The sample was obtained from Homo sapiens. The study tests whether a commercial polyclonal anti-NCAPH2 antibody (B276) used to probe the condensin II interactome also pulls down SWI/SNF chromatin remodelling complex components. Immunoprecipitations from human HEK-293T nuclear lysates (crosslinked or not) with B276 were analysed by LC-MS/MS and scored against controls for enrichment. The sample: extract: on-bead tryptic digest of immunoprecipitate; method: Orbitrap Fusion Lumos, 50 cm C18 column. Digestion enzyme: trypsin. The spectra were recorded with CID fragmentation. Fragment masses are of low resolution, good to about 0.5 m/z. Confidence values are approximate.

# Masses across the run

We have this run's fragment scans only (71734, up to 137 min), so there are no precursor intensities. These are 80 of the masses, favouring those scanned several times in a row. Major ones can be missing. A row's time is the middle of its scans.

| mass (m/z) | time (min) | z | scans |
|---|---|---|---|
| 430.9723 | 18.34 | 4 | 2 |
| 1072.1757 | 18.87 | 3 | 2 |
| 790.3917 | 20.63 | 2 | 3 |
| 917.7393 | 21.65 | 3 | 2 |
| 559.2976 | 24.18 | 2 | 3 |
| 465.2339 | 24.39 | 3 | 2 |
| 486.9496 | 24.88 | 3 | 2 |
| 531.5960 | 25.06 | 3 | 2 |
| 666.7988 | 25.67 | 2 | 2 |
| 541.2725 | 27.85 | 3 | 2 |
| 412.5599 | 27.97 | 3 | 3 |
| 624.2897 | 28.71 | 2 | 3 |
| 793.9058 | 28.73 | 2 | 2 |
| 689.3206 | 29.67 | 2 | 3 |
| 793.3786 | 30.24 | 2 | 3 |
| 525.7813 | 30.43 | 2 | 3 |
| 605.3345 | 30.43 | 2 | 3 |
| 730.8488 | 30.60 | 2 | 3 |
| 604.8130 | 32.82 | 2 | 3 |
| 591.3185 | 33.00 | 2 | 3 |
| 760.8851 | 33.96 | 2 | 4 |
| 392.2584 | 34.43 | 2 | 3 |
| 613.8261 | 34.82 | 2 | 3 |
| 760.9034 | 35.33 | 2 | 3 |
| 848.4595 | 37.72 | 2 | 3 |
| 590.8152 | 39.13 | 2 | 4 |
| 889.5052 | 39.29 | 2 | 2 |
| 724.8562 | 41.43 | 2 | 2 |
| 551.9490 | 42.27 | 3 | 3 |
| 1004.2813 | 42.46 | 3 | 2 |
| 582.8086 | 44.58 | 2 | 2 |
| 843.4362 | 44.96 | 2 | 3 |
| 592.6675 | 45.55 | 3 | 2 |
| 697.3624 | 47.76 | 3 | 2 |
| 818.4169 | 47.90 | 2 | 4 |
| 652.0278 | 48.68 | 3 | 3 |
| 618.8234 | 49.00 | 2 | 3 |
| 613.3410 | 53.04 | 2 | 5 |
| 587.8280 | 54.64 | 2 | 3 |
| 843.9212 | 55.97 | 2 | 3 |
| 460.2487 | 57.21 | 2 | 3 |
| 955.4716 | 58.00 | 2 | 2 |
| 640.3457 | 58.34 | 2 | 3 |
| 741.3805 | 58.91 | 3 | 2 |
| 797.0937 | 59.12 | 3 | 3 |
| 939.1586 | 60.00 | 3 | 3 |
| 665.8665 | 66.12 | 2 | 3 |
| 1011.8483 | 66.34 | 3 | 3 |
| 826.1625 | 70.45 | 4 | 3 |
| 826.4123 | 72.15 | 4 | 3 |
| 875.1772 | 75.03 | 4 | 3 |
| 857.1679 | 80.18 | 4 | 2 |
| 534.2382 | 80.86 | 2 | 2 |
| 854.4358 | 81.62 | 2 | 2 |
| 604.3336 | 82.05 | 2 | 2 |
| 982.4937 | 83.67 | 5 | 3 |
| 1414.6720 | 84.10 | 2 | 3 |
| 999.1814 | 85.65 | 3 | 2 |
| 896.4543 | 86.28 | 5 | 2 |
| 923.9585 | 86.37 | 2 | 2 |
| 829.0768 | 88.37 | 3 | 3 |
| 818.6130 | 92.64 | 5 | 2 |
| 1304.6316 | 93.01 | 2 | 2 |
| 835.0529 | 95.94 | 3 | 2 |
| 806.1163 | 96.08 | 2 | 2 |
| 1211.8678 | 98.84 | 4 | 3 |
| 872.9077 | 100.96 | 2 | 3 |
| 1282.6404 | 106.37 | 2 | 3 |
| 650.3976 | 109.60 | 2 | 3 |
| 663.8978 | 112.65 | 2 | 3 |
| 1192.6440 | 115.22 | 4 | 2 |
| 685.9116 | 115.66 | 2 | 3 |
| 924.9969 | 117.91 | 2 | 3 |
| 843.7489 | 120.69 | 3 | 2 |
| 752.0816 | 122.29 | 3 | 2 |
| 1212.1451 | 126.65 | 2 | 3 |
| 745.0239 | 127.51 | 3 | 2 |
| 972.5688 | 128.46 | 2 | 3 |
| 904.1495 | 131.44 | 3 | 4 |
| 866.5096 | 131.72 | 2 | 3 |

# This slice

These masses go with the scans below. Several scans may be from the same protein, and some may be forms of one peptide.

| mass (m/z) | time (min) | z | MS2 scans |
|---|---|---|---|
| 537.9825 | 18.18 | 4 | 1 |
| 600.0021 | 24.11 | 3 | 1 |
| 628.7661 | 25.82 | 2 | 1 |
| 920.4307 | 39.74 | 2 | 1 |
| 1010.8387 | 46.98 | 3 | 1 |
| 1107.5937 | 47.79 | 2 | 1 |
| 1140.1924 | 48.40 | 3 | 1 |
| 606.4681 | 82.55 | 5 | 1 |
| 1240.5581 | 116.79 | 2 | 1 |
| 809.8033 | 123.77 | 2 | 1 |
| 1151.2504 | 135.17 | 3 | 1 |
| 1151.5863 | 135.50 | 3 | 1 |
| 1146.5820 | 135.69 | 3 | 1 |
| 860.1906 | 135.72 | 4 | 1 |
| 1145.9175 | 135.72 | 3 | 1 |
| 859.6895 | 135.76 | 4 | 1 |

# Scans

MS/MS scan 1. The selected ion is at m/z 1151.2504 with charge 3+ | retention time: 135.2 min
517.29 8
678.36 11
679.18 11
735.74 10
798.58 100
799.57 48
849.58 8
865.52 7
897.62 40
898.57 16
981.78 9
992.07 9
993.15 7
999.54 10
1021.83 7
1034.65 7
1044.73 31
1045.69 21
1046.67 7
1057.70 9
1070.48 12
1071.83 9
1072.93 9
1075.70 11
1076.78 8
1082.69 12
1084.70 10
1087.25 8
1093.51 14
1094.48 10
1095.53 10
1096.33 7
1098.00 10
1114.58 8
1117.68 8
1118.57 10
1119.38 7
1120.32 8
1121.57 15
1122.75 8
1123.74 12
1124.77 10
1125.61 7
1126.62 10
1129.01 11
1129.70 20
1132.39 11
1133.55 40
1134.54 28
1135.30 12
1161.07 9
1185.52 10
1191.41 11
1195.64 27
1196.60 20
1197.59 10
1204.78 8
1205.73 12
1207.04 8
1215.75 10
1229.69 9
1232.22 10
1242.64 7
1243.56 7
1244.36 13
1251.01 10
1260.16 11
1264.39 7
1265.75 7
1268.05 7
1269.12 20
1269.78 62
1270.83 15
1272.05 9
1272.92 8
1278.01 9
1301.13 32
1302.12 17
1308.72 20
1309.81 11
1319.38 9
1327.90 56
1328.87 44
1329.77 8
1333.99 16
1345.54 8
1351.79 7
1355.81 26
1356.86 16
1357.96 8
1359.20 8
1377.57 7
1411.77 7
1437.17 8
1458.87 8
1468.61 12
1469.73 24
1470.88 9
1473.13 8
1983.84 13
Fragment ions:
517.29	y5
798.58	y8 +PAI
897.62	y9 +V
1044.73	y10 +F
1355.81	y13 +PLT
735.74	y14(2+) +N
849.58	y16(2+) +DL
1072.93	y20(2+)
1195.64	b10
1308.72	b11 +L
992.07	b17(2+)
1204.78	b21(2+)
1327.90	b23(2+) +FV
1468.61	b26(2+) +PAI
1120.32	y21-H2O(2+)
799.57	y8 iso1
898.57	y9 iso1
1045.69	y10 iso1
1196.60	b10 iso1
1309.81	b11 iso1
1356.86	y13 iso1
Candidate sequences:
#1 LMTPEM[+15.9949]FSEILCDDLDLNPLTFVPAIASAIR: 0.50
#2 LM[+15.9949]TPEMFSEILCDDLDLNPLTFVPAIASAIR: 0.35
Positional isomers that this scan does not fully resolve.
Source protein: SWI/SNF-related matrix-associated actin-dependent regulator of chromatin subfamily B member 1 (SMARCB1, Q12824)

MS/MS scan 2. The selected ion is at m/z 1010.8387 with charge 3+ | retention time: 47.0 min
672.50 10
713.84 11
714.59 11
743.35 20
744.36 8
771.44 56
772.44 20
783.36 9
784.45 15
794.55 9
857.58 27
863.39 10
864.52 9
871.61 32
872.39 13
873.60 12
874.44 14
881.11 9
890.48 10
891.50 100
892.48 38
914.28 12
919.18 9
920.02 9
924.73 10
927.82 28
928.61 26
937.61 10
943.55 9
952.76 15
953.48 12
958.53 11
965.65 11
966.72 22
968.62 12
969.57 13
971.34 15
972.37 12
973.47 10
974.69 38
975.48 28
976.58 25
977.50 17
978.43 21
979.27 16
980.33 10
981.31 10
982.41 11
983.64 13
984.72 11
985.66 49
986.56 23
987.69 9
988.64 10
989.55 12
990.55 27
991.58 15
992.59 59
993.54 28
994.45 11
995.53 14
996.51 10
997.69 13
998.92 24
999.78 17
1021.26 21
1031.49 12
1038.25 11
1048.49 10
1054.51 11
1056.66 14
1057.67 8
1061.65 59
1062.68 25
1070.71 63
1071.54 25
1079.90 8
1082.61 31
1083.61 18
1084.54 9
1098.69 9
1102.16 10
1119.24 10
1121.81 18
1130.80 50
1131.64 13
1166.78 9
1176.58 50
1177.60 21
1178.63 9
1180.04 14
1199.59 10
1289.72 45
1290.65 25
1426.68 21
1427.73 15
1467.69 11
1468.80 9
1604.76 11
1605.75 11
Fragment ions:
891.50	y8
990.55	y9 +V
1061.65	y10 +A
1176.58	y11 +D
1289.72	y12 +L
1426.68	y13 +H
1031.49	y19(2+)
1130.80	y21(2+) +PT
771.44	b6
969.57	b8 +PT
1082.61	b9 +L
1467.69	b13
1604.76	b14 +H
871.61	b15(2+) +H
985.66	b17(2+) +LD
1021.26	b18(2+) +A
1070.71	b19(2+) +V
1119.24	b20(2+) +P
874.44	y8-NH3
772.44	b6 iso1
892.48	y8 iso1
991.58	y9 iso1
1062.68	y10 iso1
1083.61	b9 iso1
1177.60	y11 iso1
1290.65	y12 iso1
1427.73	y13 iso1
1468.80	b13 iso1
1605.75	b14 iso1
Candidate sequences:
#1 RNSQWVPTLPNSSHHLDAVPCSTTINR: 0.90
Source protein: SWI/SNF-related matrix-associated actin-dependent regulator of chromatin subfamily B member 1 (SMARCB1, Q12824)

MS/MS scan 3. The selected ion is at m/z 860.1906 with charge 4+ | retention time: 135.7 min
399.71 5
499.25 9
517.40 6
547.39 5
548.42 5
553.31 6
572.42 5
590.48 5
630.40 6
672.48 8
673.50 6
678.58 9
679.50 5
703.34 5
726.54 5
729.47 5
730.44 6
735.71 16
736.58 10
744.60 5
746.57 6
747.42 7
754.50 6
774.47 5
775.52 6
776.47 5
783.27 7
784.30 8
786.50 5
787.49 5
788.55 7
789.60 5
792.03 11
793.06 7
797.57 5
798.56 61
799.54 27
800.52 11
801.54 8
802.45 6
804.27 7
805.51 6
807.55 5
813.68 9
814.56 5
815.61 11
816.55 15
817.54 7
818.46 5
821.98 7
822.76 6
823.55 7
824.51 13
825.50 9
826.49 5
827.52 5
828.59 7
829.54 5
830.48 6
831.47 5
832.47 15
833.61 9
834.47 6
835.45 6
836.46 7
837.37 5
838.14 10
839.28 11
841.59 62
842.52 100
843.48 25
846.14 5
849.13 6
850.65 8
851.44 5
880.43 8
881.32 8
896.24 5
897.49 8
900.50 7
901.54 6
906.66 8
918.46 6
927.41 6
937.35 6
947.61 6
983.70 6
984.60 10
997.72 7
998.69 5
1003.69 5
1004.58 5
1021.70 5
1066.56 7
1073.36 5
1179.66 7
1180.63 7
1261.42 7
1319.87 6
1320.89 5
Fragment ions:
517.40	y5
630.40	y6 +I
798.56	y8 +PA
678.58	y13(2+)
735.71	y14(2+) +N
792.03	y15(2+) +L
572.42	b5
703.34	b6 +M
937.35	b8 +FS
1066.56	b9 +E
1179.66	b10 +I
499.25	y5-H2O
832.47	b7-H2O
799.54	y8 iso1
833.61	b7-H2O iso1
1180.63	b10 iso1
Candidate sequences:
#1 LMTPEMFSEILCDDLDLNPLTFVPAIASAIR as its M+2 isotope: 0.90
Source protein: SWI/SNF-related matrix-associated actin-dependent regulator of chromatin subfamily B member 1 (SMARCB1, Q12824)

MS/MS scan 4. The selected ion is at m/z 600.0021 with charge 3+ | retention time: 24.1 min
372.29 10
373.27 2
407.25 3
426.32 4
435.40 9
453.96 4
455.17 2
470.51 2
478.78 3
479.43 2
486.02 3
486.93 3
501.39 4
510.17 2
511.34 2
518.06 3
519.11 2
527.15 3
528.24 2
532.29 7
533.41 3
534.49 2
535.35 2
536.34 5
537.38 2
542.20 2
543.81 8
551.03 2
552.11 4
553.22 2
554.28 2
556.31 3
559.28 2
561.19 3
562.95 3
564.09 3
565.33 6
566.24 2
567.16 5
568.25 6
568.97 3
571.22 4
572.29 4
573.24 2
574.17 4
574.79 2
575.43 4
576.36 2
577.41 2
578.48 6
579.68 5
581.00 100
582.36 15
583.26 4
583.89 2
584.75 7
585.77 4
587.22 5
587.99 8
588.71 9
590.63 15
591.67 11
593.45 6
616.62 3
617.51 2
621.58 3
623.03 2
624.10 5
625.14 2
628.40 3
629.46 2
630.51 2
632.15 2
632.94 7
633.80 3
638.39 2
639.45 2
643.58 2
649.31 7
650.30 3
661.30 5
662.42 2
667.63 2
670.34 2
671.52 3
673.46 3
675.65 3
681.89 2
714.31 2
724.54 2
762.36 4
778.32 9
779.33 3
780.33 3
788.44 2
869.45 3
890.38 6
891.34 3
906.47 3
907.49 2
Fragment ions: no assignments
Candidate sequences: no confident match

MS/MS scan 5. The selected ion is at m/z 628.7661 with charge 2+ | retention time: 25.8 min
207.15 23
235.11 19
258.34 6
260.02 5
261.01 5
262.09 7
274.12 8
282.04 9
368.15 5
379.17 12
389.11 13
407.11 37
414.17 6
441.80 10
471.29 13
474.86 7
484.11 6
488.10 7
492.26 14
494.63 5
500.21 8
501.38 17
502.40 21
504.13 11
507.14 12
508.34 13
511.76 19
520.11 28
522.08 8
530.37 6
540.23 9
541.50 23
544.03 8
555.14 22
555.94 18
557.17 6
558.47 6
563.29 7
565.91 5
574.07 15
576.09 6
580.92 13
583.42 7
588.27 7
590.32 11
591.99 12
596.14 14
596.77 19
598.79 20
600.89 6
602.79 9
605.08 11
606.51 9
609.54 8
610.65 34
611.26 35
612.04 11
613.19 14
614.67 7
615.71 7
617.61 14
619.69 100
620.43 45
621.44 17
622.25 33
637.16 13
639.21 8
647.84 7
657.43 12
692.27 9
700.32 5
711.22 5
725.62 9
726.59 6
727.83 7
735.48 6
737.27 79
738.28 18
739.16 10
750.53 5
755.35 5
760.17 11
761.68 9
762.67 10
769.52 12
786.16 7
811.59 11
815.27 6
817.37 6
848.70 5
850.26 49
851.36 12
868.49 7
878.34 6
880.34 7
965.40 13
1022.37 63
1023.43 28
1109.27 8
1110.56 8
Fragment ions:
379.17	y3 +TCR
507.14	y4 +Q
622.25	y5 +D
737.27	y6 +D
850.26	y7 +L
965.40	y8 +D
1022.37	y9 +G
511.76	y9(2+)
235.11	b2 +FS
407.11	b4 +GD
520.11	b5 +L
878.34	b8 +DDQ
260.02	y2-H2O
274.12	b3-H2O
389.11	b4-H2O
207.15	a2
619.69	p-H2O(2+)
738.28	y6 iso1
851.36	y7 iso1
1023.43	y9 iso1
Candidate sequences:
#1 FSGDLDDQTCR: 0.90
Source protein: Lupus La protein (SSB, P05455)

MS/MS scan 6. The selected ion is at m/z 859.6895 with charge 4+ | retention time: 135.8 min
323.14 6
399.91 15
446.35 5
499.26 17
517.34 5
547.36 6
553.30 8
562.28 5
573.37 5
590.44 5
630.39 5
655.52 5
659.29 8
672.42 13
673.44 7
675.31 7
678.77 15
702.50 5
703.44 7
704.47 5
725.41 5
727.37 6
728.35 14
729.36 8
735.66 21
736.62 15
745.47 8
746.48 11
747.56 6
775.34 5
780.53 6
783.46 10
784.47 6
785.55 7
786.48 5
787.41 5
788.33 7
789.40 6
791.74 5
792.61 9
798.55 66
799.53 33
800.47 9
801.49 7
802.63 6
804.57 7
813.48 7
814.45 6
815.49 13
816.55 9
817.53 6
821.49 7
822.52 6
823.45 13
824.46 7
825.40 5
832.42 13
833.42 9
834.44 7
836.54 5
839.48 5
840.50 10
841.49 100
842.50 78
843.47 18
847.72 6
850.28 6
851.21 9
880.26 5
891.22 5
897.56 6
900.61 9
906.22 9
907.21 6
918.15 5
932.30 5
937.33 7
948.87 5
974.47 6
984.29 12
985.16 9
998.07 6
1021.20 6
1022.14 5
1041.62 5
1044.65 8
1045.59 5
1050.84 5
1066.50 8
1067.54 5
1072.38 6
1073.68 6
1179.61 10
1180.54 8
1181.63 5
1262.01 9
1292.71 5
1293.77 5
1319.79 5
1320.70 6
Fragment ions:
446.35	y4
517.34	y5 +A
630.39	y6 +I
798.55	y8 +PA
399.91	y8(2+)
897.56	y9 +V
1044.65	y10 +F
735.66	y14(2+)
906.22	y17(2+) +LDL
1021.20	y19(2+) +DD
703.44	b6
937.33	b8 +FS
1066.50	b9 +E
1179.61	b10 +I
1292.71	b11 +L
984.29	b17(2+)
499.26	y5-H2O
840.50	y16-H2O(2+)
832.42	b7-H2O
799.53	y8 iso1
833.42	b7-H2O iso1
1045.59	y10 iso1
1067.54	b9 iso1
1180.54	b10 iso1
Candidate sequences:
#1 LMTPEMFSEILCDDLDLNPLTFVPAIASAIR: 0.90
Source protein: SWI/SNF-related matrix-associated actin-dependent regulator of chromatin subfamily B member 1 (SMARCB1, Q12824)

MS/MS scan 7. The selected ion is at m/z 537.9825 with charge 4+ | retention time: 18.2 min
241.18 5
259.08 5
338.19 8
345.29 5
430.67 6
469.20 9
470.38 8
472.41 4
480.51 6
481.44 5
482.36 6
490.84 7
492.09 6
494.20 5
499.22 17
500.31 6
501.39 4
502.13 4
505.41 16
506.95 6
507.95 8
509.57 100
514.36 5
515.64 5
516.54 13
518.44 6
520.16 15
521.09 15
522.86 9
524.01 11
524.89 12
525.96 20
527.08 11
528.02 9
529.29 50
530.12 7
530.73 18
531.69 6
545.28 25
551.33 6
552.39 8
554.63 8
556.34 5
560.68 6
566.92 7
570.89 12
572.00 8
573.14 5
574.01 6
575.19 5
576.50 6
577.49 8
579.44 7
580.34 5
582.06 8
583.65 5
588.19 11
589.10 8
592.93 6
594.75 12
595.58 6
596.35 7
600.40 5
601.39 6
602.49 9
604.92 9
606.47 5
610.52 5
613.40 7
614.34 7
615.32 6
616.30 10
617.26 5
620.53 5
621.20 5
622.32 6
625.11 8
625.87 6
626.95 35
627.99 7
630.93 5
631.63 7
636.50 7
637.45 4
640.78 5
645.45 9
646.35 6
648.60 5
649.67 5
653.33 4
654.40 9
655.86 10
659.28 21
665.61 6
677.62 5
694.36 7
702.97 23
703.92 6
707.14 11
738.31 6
Fragment ions:
594.75	y10(2+)
645.45	y11(2+) +T
702.97	y12(2+) +D
588.19	y15(3+) +EPM
259.08	b2 +EE
524.89	b9(2+)
659.28	y5-H2O or b12-H2O(2+)
Candidate sequences:
#1 EEEEPMDTSSVTHTEHYK: 0.90
Source protein: Heterogeneous nuclear ribonucleoprotein R (HNRNPR, O43390)

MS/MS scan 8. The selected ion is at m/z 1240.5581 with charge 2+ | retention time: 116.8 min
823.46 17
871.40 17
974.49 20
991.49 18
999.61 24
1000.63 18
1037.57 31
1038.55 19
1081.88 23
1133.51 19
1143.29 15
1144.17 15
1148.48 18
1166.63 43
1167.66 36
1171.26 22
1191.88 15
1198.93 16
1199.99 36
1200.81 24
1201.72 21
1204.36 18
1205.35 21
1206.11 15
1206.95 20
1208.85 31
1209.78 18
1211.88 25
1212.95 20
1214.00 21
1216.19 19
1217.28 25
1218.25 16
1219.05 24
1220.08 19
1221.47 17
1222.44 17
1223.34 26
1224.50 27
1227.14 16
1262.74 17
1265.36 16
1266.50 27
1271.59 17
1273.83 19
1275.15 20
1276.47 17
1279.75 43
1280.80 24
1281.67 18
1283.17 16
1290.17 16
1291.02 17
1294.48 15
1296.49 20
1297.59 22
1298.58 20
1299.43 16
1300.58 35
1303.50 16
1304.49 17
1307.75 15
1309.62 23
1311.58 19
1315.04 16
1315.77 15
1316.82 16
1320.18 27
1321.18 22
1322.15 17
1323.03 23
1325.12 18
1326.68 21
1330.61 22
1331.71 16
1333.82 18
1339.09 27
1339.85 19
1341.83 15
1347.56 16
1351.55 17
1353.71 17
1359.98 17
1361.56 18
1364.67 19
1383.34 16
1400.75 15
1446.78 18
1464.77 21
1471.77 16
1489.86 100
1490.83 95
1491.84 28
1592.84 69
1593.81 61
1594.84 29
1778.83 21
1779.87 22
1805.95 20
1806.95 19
Fragment ions:
823.46	y7
1037.57	y9 +TL
1166.63	y10 +E
1279.75	y11 +L
1489.86	y13 +PL
1592.84	y14 +C
1778.83	y15 +W
991.49	b9
871.40	b8-NH3
974.49	b9-NH3
1038.55	y9 iso1
1167.66	y10 iso1
1280.80	y11 iso1
1490.83	y13 iso1
1593.81	y14 iso1
1779.87	y15 iso1
Candidate sequences:
#1 NTGDADQWCPLLETLTDAEMEK: 0.90
Source protein: SWI/SNF-related matrix-associated actin-dependent regulator of chromatin subfamily B member 1 (SMARCB1, Q12824)

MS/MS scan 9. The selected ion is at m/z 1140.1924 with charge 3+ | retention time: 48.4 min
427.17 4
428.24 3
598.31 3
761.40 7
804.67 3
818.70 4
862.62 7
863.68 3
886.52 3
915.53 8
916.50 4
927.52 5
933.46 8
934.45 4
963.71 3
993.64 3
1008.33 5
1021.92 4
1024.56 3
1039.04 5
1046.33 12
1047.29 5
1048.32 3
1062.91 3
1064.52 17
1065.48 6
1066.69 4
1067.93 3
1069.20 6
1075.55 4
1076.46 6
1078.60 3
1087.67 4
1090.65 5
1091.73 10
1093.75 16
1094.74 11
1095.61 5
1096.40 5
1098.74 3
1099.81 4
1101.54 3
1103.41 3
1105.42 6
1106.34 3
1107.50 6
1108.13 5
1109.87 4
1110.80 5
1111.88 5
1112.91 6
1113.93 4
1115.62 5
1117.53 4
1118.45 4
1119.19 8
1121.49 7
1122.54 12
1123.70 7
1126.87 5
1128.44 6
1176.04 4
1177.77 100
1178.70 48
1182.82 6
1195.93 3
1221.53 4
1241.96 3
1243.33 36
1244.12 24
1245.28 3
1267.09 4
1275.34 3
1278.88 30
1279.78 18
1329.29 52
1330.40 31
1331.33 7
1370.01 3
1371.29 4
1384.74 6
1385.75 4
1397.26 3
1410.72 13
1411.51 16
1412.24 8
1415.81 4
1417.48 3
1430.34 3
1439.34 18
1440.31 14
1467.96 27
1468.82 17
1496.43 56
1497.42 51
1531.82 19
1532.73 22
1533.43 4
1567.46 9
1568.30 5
Fragment ions:
1384.74	y13
1093.75	y20(2+)
1177.77	y22(2+) +PA
1243.33	y23(2+) +M
1278.88	y24(2+) +A
1329.29	y25(2+) +T
1410.72	y26(2+) +Y
1439.34	y27(2+) +G
1467.96	y28(2+) +G
1496.43	y29(2+) +G
1531.82	y30(2+) +A
1567.46	y31(2+) +A
427.17	b6
598.31	b9 +GGG
933.46	b12 +YTA
1064.52	b13 +M
1101.54	b24(2+)
915.53	b12-H2O
1046.33	b13-H2O
916.50	b12-H2O iso1
934.45	b12 iso1
1047.29	b13-H2O iso1
1065.48	b13 iso1
1385.75	y13 iso1
Candidate sequences:
#1 AAAAAAGGGYTAMPAPMSVYSHPAHAEQYPGGMAR as its M+1 isotope: 0.90
Source protein: Forkhead box protein C1 (FOXC1, Q12948)

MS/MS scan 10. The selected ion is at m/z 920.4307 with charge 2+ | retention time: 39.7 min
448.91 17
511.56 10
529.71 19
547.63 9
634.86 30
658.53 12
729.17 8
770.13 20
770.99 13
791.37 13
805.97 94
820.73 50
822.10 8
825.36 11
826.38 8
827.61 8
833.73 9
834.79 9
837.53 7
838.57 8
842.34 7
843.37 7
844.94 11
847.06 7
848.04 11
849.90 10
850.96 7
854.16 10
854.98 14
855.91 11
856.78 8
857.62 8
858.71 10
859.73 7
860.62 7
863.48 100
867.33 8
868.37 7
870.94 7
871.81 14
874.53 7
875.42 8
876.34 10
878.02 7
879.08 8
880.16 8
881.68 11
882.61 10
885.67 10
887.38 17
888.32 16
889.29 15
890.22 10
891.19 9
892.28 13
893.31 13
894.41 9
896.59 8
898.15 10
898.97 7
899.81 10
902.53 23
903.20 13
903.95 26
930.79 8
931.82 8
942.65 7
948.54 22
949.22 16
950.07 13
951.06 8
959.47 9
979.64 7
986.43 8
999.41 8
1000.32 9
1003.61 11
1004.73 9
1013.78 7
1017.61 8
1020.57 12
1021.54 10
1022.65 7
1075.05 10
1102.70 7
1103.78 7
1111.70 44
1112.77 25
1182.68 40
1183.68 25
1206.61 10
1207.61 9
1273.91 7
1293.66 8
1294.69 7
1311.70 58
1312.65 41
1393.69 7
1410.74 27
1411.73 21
Fragment ions:
948.54	y8
1111.70	y9 +Y
1182.68	y10 +A
1311.70	y11 +E
1410.74	y12 +V
770.13	y13(2+) +K
658.53	b6
1020.57	b9 +AYQ
1206.61	b10 +W
1293.66	b11 +S
1393.69	y12-NH3
874.53	b8-H2O
875.42	b8-NH3
1021.54	b9 iso1
1112.77	y9 iso1
1183.68	y10 iso1
1207.61	b10 iso1
1312.65	y11 iso1
1411.73	y12 iso1
Candidate sequences:
#1 DGEKVEAYQWSVSEGR: 0.99
Source protein: Phospholipase A-2-activating protein (PLAA, Q9Y263)

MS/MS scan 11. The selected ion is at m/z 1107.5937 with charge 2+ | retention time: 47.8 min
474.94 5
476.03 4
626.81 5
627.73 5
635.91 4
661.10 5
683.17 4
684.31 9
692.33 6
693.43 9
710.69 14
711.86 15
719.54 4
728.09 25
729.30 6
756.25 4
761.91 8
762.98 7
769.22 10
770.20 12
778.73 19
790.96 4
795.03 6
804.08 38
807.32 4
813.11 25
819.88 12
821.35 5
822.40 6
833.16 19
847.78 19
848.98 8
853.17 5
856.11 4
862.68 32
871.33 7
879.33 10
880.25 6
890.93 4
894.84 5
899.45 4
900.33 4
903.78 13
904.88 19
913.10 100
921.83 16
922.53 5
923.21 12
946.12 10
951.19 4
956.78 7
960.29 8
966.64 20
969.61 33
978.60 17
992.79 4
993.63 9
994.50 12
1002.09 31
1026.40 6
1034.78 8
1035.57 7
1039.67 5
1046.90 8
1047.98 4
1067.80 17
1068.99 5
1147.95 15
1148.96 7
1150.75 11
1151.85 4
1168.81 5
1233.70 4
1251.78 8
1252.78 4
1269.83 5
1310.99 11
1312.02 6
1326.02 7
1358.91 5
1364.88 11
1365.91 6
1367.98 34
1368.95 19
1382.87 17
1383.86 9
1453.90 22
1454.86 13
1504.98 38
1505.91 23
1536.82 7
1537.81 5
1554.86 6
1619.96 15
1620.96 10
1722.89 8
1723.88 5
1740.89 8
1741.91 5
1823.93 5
Fragment ions:
761.91	y7
1046.90	y10 +TLA
1147.95	y11 +T
1310.99	y12 +Y
1367.98	y13 +G
1504.98	y14 +H
1619.96	y15 +D
879.33	y16(2+) +H
710.69	b7
847.78	b8 +H
904.88	b9 +G
1067.80	b10 +Y
1168.81	b11 +T
1269.83	b12 +T
1382.87	b13 +L
1453.90	b14 +A
1554.86	b15 +T
1740.89	b17 +SV
921.83	b18(2+) +T
1150.75	b11-H2O
1251.78	b12-H2O
1364.88	b13-H2O
1536.82	b15-H2O
1039.67	a10
1047.98	y10 iso1
1068.99	b10 iso1
1148.96	y11 iso1
1151.85	b11-H2O iso1
1252.78	b12-H2O iso1
1312.02	y12 iso1
1365.91	b13-H2O iso1
1368.95	y13 iso1
1383.86	b13 iso1
1454.86	b14 iso1
1505.91	y14 iso1
1537.81	b15-H2O iso1
1620.96	y15 iso1
1741.91	b17 iso1
Candidate sequences:
#1 IVASSHDHGYTTLATSVTLLK: 0.99
Source protein: a variant or close relative of SWI/SNF-related matrix-associated actin-dependent regulator of chromatin subfamily B member 1 (SMARCB1, Q12824)

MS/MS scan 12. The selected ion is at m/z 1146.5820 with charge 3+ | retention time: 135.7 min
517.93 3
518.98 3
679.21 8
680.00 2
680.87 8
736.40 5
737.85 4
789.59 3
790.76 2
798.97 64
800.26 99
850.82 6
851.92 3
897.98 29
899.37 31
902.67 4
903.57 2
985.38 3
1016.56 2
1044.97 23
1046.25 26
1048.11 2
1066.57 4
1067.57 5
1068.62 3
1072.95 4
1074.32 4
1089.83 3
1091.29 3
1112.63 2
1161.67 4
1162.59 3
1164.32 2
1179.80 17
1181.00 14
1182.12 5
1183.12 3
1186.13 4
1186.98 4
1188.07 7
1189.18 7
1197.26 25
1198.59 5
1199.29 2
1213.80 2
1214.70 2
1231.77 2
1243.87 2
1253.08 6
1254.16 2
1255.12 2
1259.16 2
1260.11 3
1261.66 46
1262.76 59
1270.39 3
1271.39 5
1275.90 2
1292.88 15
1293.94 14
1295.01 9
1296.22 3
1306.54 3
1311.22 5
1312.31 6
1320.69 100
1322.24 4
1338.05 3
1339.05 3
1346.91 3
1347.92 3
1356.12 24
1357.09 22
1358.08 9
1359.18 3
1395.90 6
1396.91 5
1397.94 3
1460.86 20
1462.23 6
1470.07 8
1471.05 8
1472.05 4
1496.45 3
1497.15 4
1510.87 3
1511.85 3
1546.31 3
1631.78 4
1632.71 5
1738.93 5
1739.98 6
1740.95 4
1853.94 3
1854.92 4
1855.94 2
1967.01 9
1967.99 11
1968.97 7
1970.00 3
Fragment ions:
798.97	y8
1044.97	y10 +FV
1259.16	y12 +LT
1356.12	y13 +P
1066.57	b9
1179.80	b10 +I
1292.88	b11 +L
1395.90	b12 +C
1510.87	b13 +D
1738.93	b15 +DL
1853.94	b16 +D
1967.01	b17 +L
1197.26	b21(2+)
1460.86	b26(2+)
1338.05	y13-H2O
1261.66	b22-H2O(2+)
897.98	y9 or y17-H2O(2+)
1181.00	b10 iso1
1293.94	b11 iso1
1357.09	y13 iso1
1396.91	b12 iso1
1511.85	b13 iso1
1739.98	b15 iso1
1854.92	b16 iso1
1967.99	b17 iso1
Candidate sequences:
#1 LMTPEMFSEILCDDLDLN[+0.9840]PLTFVPAIASAIR as its M+1 isotope: 0.90
Source protein: SWI/SNF-related matrix-associated actin-dependent regulator of chromatin subfamily B member 1 (SMARCB1, Q12824)

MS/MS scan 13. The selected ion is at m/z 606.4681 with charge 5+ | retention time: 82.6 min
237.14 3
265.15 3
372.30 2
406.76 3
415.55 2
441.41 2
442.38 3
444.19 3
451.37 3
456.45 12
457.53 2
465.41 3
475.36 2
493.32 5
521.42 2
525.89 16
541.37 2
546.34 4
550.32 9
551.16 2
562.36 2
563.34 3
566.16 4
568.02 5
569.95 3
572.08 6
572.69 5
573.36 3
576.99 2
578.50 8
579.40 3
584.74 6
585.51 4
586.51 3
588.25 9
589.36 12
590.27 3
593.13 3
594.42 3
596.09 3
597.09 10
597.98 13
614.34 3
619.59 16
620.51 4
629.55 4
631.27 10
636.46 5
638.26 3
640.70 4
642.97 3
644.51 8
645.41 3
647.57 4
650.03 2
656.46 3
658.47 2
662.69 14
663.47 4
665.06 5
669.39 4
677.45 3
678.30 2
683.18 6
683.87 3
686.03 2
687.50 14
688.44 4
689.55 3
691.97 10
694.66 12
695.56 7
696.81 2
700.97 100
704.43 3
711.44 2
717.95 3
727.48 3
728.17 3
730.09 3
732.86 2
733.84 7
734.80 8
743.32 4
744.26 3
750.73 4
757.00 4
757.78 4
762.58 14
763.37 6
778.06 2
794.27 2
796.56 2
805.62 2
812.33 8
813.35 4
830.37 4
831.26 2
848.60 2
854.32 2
Fragment ions:
619.59	y15(3+)
662.69	y16(3+) +E
762.58	y19(3+) +SVN
265.15	b2 +TY
614.34	b5 +ADY
743.32	b6 +E
830.37	b7 +S
812.33	b7-H2O
813.35	b7-H2O iso1
831.26	b7 iso1
Candidate sequences:
#1 TYADYESVNECMEGVCKMYEEHLKR as its M+1 isotope: 0.50
Source protein: Enhancer of rudimentary homolog (ERH, P84090), if the peptide is right

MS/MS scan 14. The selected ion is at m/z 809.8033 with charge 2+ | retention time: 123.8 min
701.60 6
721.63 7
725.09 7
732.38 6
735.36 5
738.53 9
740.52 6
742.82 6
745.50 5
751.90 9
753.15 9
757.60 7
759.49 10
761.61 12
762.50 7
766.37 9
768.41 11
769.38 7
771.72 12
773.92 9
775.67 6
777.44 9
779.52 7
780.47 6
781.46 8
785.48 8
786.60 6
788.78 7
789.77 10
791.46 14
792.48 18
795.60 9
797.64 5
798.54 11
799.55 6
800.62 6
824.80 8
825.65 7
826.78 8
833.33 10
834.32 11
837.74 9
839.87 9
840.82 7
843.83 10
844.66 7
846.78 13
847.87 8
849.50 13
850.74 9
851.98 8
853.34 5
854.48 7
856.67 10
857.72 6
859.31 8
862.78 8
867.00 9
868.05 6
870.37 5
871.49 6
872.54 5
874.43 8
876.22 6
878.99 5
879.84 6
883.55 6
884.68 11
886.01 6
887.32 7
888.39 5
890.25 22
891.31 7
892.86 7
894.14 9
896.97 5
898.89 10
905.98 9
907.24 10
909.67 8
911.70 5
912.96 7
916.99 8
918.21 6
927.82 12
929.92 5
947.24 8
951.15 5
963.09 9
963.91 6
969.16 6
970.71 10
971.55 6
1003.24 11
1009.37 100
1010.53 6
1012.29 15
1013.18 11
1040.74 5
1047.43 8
Fragment ions: no assignments
Candidate sequences: unknown

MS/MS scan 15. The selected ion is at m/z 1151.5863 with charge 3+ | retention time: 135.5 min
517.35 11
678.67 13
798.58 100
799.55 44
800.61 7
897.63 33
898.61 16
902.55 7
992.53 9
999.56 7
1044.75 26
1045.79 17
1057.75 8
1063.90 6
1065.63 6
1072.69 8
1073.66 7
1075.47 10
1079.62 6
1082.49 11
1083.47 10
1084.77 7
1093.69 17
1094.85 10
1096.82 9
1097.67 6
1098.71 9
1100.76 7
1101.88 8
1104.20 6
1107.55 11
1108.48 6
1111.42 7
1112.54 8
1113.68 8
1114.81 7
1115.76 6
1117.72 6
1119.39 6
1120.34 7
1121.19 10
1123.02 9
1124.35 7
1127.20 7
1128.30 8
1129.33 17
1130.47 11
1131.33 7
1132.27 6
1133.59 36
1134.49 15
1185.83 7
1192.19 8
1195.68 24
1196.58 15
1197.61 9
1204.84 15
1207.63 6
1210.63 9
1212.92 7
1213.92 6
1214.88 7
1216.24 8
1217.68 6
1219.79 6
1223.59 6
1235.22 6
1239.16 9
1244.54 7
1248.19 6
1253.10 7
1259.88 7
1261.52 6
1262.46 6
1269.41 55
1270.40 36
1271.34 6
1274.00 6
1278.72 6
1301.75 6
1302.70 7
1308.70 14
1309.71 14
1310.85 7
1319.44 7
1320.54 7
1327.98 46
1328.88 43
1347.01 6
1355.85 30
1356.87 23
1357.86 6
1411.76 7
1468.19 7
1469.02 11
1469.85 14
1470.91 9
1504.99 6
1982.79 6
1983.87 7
Fragment ions:
517.35	y5
798.58	y8 +PAI
897.63	y9 +V
1044.75	y10 +F
1355.85	y13 +PLT
678.67	y13(2+)
1469.85	y14 +N
1072.69	y20(2+)
1129.33	y21(2+) +L
1185.83	y22(2+) +I
1082.49	b9
1308.70	b11 +IL
1204.84	b21(2+)
1327.98	b23(2+) +FV
1468.19	b26(2+) +PAI
1269.41	b22-H2O(2+)
1195.68	b10 or b21-H2O(2+)
799.55	y8 iso1
898.61	y9 iso1
1045.79	y10 iso1
1309.71	b11 iso1
1356.87	y13 iso1
1470.91	y14 iso1
Candidate sequences:
#1 LMTPEM[+15.9949]FSEILCDDLDLNPLTFVPAIASAIR as its M+1 isotope: 0.55
#2 LM[+15.9949]TPEMFSEILCDDLDLNPLTFVPAIASAIR as its M+1 isotope: 0.35
Positional isomers that this scan does not fully resolve.
Source protein: SWI/SNF-related matrix-associated actin-dependent regulator of chromatin subfamily B member 1 (SMARCB1, Q12824)

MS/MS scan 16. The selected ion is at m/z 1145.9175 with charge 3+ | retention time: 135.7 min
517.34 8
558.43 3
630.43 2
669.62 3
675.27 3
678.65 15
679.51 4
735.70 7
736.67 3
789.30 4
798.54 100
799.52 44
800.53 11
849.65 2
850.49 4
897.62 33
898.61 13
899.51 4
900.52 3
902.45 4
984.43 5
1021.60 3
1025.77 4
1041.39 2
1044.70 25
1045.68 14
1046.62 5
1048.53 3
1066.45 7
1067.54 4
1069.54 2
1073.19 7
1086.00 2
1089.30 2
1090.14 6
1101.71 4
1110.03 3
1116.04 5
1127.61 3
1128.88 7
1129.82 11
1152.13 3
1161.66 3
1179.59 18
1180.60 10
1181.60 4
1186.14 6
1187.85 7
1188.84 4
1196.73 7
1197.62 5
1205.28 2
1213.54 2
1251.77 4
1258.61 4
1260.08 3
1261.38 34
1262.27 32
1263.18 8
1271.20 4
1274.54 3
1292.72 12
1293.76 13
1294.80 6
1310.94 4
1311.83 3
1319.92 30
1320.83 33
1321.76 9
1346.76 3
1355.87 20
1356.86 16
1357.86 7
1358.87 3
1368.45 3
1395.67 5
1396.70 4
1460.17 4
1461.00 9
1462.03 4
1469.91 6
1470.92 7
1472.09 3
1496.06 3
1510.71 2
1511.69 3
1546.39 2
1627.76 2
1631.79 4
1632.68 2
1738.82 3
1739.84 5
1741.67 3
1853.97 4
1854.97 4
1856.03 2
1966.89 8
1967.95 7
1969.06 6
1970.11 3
Same neutral mass as scan 6, at another charge and at about the same time. Shared peaks include scan 6's b9, b10, b11, y5, y6, y8, y9 and y10.
Fragment ions:
517.34	y5
630.43	y6 +I
798.54	y8 +PA
897.62	y9 +V
1044.70	y10 +F
1355.87	y13 +PLT
678.65	y13(2+)
1469.91	y14 +N
849.65	y16(2+) +DL
1293.76	y24(2+)
850.49	b7
1066.45	b9 +SE
1179.59	b10 +I
1292.72	b11 +L
1395.67	b12 +C
1510.71	b13 +D
1738.82	b15 +DL
1853.97	b16 +D
1966.89	b17 +L
1196.73	b21(2+)
1319.92	b23(2+) +FV
1048.53	b9-H2O
1161.66	b10-H2O
1261.38	b22-H2O(2+)
799.52	y8 iso1
898.61	y9 iso1
1045.68	y10 iso1
1067.54	b9 iso1
1180.60	b10 iso1
1356.86	y13 iso1
1396.70	b12 iso1
1470.92	y14 iso1
1854.97	b16 iso1
1967.95	b17 iso1
Candidate sequences:
#1 LMTPEMFSEILCDDLDLNPLTFVPAIASAIR: 0.90
Source protein: SWI/SNF-related matrix-associated actin-dependent regulator of chromatin subfamily B member 1 (SMARCB1, Q12824)

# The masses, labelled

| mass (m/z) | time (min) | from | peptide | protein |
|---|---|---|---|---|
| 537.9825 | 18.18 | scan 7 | EEEEPMDTSSVTHTEHYK | HNRNPR |
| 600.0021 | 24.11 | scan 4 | no label | - |
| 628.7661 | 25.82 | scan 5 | FSGDLDDQTCR | SSB |
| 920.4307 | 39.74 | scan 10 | DGEKVEAYQWSVSEGR | PLAA |
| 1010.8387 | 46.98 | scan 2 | RNSQWVPTLPNSSHHLDAVPCSTTINR | SMARCB1 |
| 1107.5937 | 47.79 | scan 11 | IVASSHDHGYTTLATSVTLLK | a variant or close relative of SMARCB1 |
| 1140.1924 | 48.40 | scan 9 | AAAAAAGGGYTAMPAPMSVYSHPAHAEQYPGGMAR as its M+1 isotope | FOXC1 |
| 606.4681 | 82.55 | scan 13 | TYADYESVNECMEGVCKMYEEHLKR as its M+1 isotope (only a guess) | ERH, if the peptide is right |
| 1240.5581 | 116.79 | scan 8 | NTGDADQWCPLLETLTDAEMEK | SMARCB1 |
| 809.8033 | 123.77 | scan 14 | no label | - |
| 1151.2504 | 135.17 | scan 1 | LMTPEM[+15.9949]FSEILCDDLDLNPLTFVPAIASAIR (site uncertain) | SMARCB1 |
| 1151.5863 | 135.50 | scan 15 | LMTPEM[+15.9949]FSEILCDDLDLNPLTFVPAIASAIR as its M+1 isotope (site uncertain) | SMARCB1 |
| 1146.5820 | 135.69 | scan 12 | LMTPEMFSEILCDDLDLN[+0.9840]PLTFVPAIASAIR as its M+1 isotope | SMARCB1 |
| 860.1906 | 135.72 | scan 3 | LMTPEMFSEILCDDLDLNPLTFVPAIASAIR as its M+2 isotope | SMARCB1 |
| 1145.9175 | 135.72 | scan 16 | LMTPEMFSEILCDDLDLNPLTFVPAIASAIR | SMARCB1 |
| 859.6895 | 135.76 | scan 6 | LMTPEMFSEILCDDLDLNPLTFVPAIASAIR | SMARCB1 |

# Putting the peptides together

- Scans 1, 2, 3, 6, 8, 11, 12, 15 and 16: 4 peptides of SWI/SNF-related matrix-associated actin-dependent regulator of chromatin subfamily B member 1 (SMARCB1, Q12824) or of its close relatives.